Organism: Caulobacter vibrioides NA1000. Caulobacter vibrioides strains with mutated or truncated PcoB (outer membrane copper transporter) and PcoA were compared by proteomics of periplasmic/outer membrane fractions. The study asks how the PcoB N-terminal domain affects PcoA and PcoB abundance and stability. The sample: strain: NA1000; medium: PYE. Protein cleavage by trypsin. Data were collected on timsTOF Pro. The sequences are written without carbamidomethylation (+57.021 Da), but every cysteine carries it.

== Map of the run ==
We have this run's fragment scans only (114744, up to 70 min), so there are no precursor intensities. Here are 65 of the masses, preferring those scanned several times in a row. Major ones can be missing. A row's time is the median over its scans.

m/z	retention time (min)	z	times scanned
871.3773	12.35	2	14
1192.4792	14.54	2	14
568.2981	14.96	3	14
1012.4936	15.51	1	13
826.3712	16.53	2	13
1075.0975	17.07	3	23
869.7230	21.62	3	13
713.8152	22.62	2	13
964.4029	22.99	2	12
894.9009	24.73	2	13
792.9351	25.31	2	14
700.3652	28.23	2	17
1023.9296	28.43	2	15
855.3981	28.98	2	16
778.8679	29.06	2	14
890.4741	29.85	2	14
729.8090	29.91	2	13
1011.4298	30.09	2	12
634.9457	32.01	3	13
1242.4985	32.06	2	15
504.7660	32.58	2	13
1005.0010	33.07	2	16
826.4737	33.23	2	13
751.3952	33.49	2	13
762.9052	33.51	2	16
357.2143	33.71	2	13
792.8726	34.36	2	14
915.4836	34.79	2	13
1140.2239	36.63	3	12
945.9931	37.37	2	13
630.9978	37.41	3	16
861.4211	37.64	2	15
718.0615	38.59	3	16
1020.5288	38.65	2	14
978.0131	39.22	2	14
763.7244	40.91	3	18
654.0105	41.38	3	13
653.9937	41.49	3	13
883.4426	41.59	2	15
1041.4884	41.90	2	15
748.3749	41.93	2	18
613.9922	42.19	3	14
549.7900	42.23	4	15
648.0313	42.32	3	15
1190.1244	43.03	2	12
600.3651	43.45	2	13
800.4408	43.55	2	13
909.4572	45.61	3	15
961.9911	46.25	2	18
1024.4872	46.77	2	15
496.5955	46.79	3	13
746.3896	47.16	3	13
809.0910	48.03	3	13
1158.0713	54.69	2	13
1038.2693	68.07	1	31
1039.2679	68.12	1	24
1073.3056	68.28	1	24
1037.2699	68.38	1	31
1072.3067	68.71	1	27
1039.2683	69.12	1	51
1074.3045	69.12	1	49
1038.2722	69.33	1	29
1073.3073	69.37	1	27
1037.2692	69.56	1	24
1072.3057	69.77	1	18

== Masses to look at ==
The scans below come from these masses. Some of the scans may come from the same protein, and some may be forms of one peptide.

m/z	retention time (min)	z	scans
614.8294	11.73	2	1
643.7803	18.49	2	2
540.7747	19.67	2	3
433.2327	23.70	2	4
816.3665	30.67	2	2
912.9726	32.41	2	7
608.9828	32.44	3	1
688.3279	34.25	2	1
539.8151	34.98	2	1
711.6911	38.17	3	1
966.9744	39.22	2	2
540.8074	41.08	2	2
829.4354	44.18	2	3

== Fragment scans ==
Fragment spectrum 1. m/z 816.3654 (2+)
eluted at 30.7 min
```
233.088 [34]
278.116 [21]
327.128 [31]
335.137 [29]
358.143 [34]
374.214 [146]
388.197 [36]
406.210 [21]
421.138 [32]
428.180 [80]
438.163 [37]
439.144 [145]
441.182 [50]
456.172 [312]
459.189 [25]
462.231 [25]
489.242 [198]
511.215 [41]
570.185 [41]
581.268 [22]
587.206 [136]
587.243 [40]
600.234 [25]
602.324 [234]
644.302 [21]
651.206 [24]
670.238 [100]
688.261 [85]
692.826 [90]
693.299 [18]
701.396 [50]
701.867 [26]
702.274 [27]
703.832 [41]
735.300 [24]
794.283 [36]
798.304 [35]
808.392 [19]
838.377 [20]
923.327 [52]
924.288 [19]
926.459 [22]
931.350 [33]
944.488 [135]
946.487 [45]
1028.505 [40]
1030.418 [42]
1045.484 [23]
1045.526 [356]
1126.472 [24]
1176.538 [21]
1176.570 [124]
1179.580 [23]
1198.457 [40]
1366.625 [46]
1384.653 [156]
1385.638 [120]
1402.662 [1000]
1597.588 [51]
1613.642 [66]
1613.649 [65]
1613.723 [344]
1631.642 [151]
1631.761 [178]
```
Likeliest peptide: DNPEMTQDVLDQAR
Reliability: 99%
From: ABC transporter substrate-binding protein (CCNA_02716, A0A0H3CCW7)
Identified fragments: y3 (374.214); y4 (489.242); y5 (602.324); y6 (701.396); y8 (944.488); y9 (1045.526); y10 (1176.570); y12 (1402.662); b3 (327.128); b4 (456.172); b5 (587.206); b6 (688.261); b8 (931.350); b9 (1030.418); y8-H2O (926.459); y9-NH3 (1028.505); y11-H2O^2 (644.302); y12-H2O (1384.653); y12-NH3 (1385.638); y12-H2O^2 (692.826); b4-H2O (438.163); b4-NH3 (439.144); b5-NH3 (570.185); b7-H2O (798.304); b10-NH3 (1126.472); a4 (428.180); internal-PEM (358.143); internal-PEMT (459.189); internal-PEMTQD (702.274)

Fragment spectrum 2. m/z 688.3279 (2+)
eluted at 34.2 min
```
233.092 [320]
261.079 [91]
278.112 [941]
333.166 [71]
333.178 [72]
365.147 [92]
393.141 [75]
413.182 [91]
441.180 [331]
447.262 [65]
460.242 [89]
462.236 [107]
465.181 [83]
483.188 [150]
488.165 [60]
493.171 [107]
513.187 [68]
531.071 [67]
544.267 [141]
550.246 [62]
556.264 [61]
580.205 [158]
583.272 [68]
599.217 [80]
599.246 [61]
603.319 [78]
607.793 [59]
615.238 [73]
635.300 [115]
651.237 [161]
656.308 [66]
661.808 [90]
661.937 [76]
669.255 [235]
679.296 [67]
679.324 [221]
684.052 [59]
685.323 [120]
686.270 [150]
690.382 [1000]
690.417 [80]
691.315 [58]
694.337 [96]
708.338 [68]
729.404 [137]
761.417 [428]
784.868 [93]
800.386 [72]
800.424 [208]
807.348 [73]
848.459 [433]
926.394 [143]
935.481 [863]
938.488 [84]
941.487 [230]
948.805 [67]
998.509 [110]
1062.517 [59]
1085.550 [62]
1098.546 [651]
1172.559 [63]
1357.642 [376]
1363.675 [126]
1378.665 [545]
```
Likeliest peptide: YNYSSAPFLADK
Reliability: 99%
From: ABC transporter substrate-binding protein (CCNA_02716, A0A0H3CCW7)
Identified fragments: y3 (333.178); y6 (690.382); y7 (761.417); y8 (848.459); y9 (935.481); y10 (1098.546); b2 (278.112); b3 (441.180); b5 (615.238); b6 (686.270); b6-NH3 (669.255); a3 (413.182); parent-H2O^2 (679.324); internal-NYS (365.147)

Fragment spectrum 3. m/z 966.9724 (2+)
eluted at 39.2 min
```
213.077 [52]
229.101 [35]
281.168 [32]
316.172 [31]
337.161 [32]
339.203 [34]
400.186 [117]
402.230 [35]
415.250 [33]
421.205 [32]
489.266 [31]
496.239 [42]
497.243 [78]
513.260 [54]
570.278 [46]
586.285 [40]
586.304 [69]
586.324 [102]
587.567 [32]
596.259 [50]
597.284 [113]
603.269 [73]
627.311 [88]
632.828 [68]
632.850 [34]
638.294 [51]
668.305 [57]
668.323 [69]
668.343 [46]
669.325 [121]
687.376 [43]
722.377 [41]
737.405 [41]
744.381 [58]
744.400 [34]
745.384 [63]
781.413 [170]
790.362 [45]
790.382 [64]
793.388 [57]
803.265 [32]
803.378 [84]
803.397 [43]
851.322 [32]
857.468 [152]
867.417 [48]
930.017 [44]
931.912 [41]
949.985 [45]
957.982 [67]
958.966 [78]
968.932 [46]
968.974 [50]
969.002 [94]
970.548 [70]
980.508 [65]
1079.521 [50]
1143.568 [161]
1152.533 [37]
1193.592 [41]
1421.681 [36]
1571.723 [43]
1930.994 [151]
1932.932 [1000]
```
Likeliest peptide: AQAELGGYYQALATGEYK
Reliability: 99%
From: ABC transporter substrate-binding protein (CCNA_02716, A0A0H3CCW7)
Identified fragments: y4 (496.239); y5 (597.284); y6 (668.323); y7 (781.413); y9 (980.508); y10 (1143.568); y16^2 (867.417); b4 (400.186); b5 (513.260); b6 (570.278); b7 (627.311); b8 (790.382); b11 (1152.533); y3-H2O (421.205); parent-H2O^2 (957.982); parent (1932.932)

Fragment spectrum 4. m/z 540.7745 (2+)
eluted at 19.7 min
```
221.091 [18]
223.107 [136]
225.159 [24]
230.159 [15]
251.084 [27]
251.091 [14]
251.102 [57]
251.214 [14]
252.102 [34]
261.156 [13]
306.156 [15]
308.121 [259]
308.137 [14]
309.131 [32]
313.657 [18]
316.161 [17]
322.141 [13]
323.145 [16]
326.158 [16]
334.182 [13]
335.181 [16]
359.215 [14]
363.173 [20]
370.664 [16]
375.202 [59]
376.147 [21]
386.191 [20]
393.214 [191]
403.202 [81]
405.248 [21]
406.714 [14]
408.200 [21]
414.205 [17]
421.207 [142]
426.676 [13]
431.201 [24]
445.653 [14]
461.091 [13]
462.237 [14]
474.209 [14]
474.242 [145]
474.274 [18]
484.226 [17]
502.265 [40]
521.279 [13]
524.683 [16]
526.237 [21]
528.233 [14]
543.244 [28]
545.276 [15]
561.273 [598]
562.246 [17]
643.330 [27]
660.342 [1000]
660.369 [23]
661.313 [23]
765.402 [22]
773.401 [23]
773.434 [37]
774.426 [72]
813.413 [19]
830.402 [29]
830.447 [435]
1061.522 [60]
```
Likeliest peptide: SYGIVSANGGR
Reliability: 99%
From: ABC transporter substrate-binding protein (CCNA_02716, A0A0H3CCW7)
Identified fragments: y4 (403.202); y5 (474.242); y6 (561.273); y7 (660.342); y9 (830.447); b2 (251.102); b3 (308.121); b4 (421.207); y9-NH3 (813.413); b5-H2O (502.265); a2 (223.107); a4 (393.214); internal-YG (221.091)

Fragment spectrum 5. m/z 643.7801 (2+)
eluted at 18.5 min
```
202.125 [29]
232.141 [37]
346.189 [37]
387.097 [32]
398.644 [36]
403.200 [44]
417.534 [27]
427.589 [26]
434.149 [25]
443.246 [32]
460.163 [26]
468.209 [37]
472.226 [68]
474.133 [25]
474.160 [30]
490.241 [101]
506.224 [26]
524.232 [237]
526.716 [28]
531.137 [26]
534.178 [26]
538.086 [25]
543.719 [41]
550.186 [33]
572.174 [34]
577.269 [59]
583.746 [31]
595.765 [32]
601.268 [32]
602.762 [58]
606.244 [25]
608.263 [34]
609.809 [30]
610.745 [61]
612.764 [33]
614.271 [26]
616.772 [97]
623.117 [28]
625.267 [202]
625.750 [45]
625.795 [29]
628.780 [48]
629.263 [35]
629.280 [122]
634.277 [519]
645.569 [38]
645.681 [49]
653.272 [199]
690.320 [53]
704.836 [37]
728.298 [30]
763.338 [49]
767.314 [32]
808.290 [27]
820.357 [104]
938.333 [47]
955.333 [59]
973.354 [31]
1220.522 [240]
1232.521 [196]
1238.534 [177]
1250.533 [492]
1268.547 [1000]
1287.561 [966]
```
Likeliest peptide: unknown

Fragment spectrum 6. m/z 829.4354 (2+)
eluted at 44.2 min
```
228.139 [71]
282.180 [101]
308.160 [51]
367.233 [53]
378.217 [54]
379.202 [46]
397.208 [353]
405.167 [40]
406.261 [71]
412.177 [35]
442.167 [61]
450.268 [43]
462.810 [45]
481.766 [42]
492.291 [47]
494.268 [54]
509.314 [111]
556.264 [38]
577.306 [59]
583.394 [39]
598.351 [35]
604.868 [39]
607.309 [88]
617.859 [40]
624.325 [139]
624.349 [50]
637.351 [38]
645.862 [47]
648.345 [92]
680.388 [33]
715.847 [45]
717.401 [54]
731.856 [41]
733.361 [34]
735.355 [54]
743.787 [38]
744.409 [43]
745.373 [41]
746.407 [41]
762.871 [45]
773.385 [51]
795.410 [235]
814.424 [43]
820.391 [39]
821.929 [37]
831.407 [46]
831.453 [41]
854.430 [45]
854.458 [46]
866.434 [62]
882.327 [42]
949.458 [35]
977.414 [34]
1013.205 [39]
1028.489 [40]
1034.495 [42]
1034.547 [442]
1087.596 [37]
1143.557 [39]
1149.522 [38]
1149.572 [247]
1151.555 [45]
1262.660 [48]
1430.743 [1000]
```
Likeliest peptide: LNPALDPAAFAPAYAR
Reliability: 90%
From: Proline hydroxylase (CCNA_02573, A0A0H3C9F8)
Identified fragments: y5 (577.306); y6 (648.345); y7 (795.410); y10 (1034.547); y11 (1149.572); y12 (1262.660); y14 (1430.743); b2 (228.139); b5 (509.314); b6 (624.325); b3-NH3 (308.160); b4-H2O (378.217); b4-NH3 (379.202); b5-NH3 (492.291); b6-NH3 (607.309); internal-PAL (282.180); internal-PALD (397.208)

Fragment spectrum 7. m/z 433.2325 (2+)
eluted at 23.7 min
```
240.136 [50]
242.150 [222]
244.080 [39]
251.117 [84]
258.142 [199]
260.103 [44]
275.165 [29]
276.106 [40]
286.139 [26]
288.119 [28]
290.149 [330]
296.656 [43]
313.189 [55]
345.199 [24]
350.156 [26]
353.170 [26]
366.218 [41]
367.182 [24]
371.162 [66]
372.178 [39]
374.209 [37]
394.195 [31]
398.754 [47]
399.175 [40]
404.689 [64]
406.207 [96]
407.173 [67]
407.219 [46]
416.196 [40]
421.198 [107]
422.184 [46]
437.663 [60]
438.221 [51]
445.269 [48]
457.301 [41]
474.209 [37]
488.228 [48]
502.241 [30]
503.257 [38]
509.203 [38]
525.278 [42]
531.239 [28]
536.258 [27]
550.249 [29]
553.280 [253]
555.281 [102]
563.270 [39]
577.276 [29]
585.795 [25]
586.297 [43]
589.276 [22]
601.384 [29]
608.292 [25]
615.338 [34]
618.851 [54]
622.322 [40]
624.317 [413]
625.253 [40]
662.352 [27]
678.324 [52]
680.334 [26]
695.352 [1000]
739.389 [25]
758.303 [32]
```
Likeliest peptide: AVAAFMQK
Reliability: 99%
From: ABC transporter substrate-binding protein (CCNA_02716, A0A0H3CCW7)
Identified fragments: y3 (406.207); y4 (553.280); y5 (624.317); y6 (695.352); b3 (242.150); b4 (313.189); y2-NH3 (258.142); y4-NH3 (536.258); y6-NH3 (678.324); internal-AAF (290.149); internal-AFM (350.156); internal-FMQ (407.173)

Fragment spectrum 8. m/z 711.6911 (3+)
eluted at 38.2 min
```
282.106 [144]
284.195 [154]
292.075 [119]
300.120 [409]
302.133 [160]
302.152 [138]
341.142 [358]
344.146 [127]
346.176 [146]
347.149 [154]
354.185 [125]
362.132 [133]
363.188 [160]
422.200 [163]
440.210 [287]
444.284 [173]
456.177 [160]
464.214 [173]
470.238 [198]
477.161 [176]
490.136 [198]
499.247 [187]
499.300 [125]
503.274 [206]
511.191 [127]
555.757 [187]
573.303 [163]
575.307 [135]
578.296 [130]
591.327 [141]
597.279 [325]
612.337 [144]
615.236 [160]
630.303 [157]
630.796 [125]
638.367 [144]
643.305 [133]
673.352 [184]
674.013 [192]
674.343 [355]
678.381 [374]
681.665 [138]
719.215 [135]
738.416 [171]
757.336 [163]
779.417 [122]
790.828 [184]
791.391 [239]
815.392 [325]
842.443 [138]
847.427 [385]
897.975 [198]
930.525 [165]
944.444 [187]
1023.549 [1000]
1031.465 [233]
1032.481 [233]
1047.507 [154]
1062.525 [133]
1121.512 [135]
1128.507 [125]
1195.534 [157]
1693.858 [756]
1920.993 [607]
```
Likeliest peptide: DPQVLIAHPDQGIN(deam)GIADMK
Reliability: 25%
Not ruled out: other - 75%
From: ABC transporter substrate-binding protein (CCNA_02716, A0A0H3CCW7), if the peptide is right
Identified fragments: y4 (464.214); y10 (1047.507); y12^2 (630.303); y16 (1693.858); y16^2 (847.427); y18 (1920.993); b3 (341.142); b4 (440.210); b4-H2O (422.200)

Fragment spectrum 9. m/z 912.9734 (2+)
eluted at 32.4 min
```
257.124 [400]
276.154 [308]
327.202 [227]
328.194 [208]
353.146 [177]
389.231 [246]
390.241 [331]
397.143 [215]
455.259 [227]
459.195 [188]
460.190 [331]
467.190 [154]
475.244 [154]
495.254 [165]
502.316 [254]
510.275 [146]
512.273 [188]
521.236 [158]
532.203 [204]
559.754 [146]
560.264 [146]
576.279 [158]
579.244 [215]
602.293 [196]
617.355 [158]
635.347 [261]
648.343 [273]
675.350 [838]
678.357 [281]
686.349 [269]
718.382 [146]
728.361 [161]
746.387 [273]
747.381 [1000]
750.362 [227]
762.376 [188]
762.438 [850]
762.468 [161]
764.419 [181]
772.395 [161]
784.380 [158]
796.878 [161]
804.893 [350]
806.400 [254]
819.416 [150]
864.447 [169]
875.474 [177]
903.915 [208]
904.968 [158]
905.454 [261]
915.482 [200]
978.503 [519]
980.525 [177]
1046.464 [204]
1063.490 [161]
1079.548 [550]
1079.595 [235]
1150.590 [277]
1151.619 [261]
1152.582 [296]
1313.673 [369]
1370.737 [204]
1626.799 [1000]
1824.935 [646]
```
Likeliest peptide: VVQQGYATSEPYLIEK
Reliability: 99%
From: ABC transporter substrate-binding protein (CCNA_02716, A0A0H3CCW7)
Identified fragments: y2 (276.154); y3 (389.231); y4 (502.316); y6 (762.438); y8 (978.503); y9 (1079.548); y10 (1150.590); y11 (1313.673); y14 (1626.799); b3 (327.202); b4 (455.259); b5 (512.273); b6 (675.350); b7 (746.387); b10 (1063.490); y14-H2O^2 (804.893); b5-NH3 (495.254); b7-H2O (728.361); b10-NH3 (1046.464); a7 (718.382); parent (1824.935)

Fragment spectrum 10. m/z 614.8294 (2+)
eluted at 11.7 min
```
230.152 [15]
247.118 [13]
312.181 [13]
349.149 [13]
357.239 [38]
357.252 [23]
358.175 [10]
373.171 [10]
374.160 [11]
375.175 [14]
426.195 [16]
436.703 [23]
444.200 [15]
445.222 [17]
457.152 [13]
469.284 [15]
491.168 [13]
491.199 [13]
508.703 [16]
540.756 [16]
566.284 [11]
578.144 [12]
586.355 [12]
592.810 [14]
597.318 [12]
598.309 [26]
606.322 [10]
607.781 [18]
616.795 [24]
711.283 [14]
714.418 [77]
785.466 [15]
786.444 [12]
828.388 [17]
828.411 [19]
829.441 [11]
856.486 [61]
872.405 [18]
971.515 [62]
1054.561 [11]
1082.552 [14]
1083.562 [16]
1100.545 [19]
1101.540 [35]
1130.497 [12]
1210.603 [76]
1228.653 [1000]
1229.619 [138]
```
Likeliest peptide: KEDAAAGQTPIK
Reliability: 99%
From: ABC transporter substrate-binding protein (CCNA_02716, A0A0H3CCW7)
Identified fragments: y3 (357.252); y5 (586.355); y7 (714.418); y8 (785.466); y9 (856.486); y10 (971.515); y11 (1100.545); b3 (373.171); b4 (444.200); b9 (872.405); b9^2 (436.703); b11 (1082.552); b4-H2O (426.195); a2 (230.152); parent-NH3^2 (606.322); parent (1228.653); b11+i (1083.562)

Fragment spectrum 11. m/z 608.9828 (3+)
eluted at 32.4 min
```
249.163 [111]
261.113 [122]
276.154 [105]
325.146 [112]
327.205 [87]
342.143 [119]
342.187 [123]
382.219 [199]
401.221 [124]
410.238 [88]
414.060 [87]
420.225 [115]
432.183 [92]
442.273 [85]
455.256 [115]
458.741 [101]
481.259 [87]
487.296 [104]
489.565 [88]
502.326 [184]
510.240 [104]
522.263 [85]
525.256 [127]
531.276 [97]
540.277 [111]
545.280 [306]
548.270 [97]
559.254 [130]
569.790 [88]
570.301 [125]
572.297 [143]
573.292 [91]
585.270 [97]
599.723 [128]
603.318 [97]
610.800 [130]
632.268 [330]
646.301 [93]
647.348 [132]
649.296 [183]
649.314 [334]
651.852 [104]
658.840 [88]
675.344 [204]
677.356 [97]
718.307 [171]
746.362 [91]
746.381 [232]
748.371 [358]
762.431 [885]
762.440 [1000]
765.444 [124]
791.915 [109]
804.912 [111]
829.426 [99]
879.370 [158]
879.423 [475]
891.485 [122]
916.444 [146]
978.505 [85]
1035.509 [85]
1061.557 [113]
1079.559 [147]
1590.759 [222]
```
Same neutral mass as scan 9, at another charge and at about the same time. Shared peaks include scan 9's b4, b6, b7, y2, y4, y6, y8 and y9.
Likeliest peptide: VVQQGYATSEPYLIEK
Reliability: 99%
From: ABC transporter substrate-binding protein (CCNA_02716, A0A0H3CCW7)
Identified fragments: y2 (276.154); y4 (502.326); y6 (762.440); y7 (891.485); y8 (978.505); y9 (1079.559); y9^2 (540.277); b3 (327.205); b4 (455.256); b6 (675.344); b7 (746.381); y9-H2O (1061.557); y9-H2O^2 (531.276); y14-H2O^2 (804.912); b8-H2O (829.426); b9-H2O (916.444); a6 (647.348); parent-NH3^3 (603.318)

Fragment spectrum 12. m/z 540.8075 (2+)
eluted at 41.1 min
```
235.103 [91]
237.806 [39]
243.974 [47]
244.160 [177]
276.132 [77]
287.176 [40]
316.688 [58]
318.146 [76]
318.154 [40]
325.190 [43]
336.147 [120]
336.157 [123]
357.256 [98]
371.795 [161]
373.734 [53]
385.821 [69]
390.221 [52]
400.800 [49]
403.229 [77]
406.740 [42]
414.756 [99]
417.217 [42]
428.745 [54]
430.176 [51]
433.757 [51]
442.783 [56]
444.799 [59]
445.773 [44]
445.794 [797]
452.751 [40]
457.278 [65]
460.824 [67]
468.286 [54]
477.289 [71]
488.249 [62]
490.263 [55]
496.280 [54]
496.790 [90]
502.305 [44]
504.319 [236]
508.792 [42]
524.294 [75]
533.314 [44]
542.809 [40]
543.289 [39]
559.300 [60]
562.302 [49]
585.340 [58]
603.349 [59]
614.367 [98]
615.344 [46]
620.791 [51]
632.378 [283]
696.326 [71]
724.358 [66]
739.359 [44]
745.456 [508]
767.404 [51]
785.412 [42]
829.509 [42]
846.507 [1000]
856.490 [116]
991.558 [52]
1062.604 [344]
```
Likeliest peptide: AYTLQFLPK
Reliability: 99%
From: ABC transporter substrate-binding protein (CCNA_02716, A0A0H3CCW7)
Identified fragments: y3 (357.256); y4 (504.319); y5 (632.378); y5^2 (316.688); y6 (745.456); y7 (846.507); b2 (235.103); b3 (336.157); b6 (724.358); y5-NH3 (615.344); y7-H2O^2 (414.756); y8-H2O (991.558); y8-H2O^2 (496.280); b3-H2O (318.146); internal-QF (276.132); internal-TLQF (490.263); internal-LQFL (502.305)

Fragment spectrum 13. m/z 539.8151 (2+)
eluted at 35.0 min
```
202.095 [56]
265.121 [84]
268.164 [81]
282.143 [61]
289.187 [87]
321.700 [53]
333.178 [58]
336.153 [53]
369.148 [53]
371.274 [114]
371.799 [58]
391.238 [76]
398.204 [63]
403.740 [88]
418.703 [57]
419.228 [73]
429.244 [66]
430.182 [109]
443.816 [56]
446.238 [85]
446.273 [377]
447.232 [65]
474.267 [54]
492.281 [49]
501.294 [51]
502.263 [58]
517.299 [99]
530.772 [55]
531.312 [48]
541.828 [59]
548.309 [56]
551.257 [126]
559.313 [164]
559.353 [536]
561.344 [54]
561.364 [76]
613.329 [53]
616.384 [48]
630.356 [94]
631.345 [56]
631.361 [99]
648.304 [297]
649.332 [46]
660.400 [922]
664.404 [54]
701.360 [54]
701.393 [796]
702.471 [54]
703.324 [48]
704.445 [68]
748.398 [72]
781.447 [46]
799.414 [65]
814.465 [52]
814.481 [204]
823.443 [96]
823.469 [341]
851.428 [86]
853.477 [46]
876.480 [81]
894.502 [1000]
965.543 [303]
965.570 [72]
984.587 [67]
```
Likeliest peptide: LAAYTLGLTR
Reliability: 99%
From: Proline hydroxylase (CCNA_02573, A0A0H3C9F8)
Identified fragments: y4 (446.273); y5 (559.353); y6 (660.400); y7 (823.469); y8 (894.502); y9 (965.543); b4 (419.228); y4-NH3 (429.244); y6-H2O^2 (321.700); y8-H2O (876.480); y9-H2O^2 (474.267); b5-H2O (502.263); parent-NH3^2 (531.312); internal-AYT (336.153)

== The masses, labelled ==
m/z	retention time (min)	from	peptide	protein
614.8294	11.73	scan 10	KEDAAAGQTPIK	ABC transporter substrate-binding protein (A0A0H3CCW7)
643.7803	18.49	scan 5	not assigned	-
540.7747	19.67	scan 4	SYGIVSANGGR	ABC transporter substrate-binding protein (A0A0H3CCW7)
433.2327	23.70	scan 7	AVAAFMQK	ABC transporter substrate-binding protein (A0A0H3CCW7)
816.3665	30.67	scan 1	DNPEMTQDVLDQAR	ABC transporter substrate-binding protein (A0A0H3CCW7)
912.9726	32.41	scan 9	VVQQGYATSEPYLIEK	ABC transporter substrate-binding protein (A0A0H3CCW7)
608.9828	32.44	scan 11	VVQQGYATSEPYLIEK	ABC transporter substrate-binding protein (A0A0H3CCW7)
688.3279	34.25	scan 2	YNYSSAPFLADK	ABC transporter substrate-binding protein (A0A0H3CCW7)
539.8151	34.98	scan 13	LAAYTLGLTR	Proline hydroxylase (A0A0H3C9F8)
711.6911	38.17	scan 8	DPQVLIAHPDQGIN(deam)GIADMK (only a guess)	ABC transporter substrate-binding protein (A0A0H3CCW7), if the peptide is right
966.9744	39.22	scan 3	AQAELGGYYQALATGEYK	ABC transporter substrate-binding protein (A0A0H3CCW7)
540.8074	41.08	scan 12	AYTLQFLPK	ABC transporter substrate-binding protein (A0A0H3CCW7)
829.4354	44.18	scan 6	LNPALDPAAFAPAYAR	Proline hydroxylase (A0A0H3C9F8)

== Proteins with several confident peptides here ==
- Scans 1, 2, 3, 4, 7, 9, 10, 11 and 12: 8 peptides of ABC transporter substrate-binding protein (CCNA_02716, A0A0H3CCW7). These scans cover residues 26-37, 44-61, 110-117, 169-180, 182-197, 263-276, 281-291 and 324-332 of its 334 residues. Scan 8 may belong here too.
- Scans 6 and 13: 2 peptides of Proline hydroxylase (CCNA_02573, A0A0H3C9F8). These scans cover residues 9-24 and 170-179 of its 247 residues.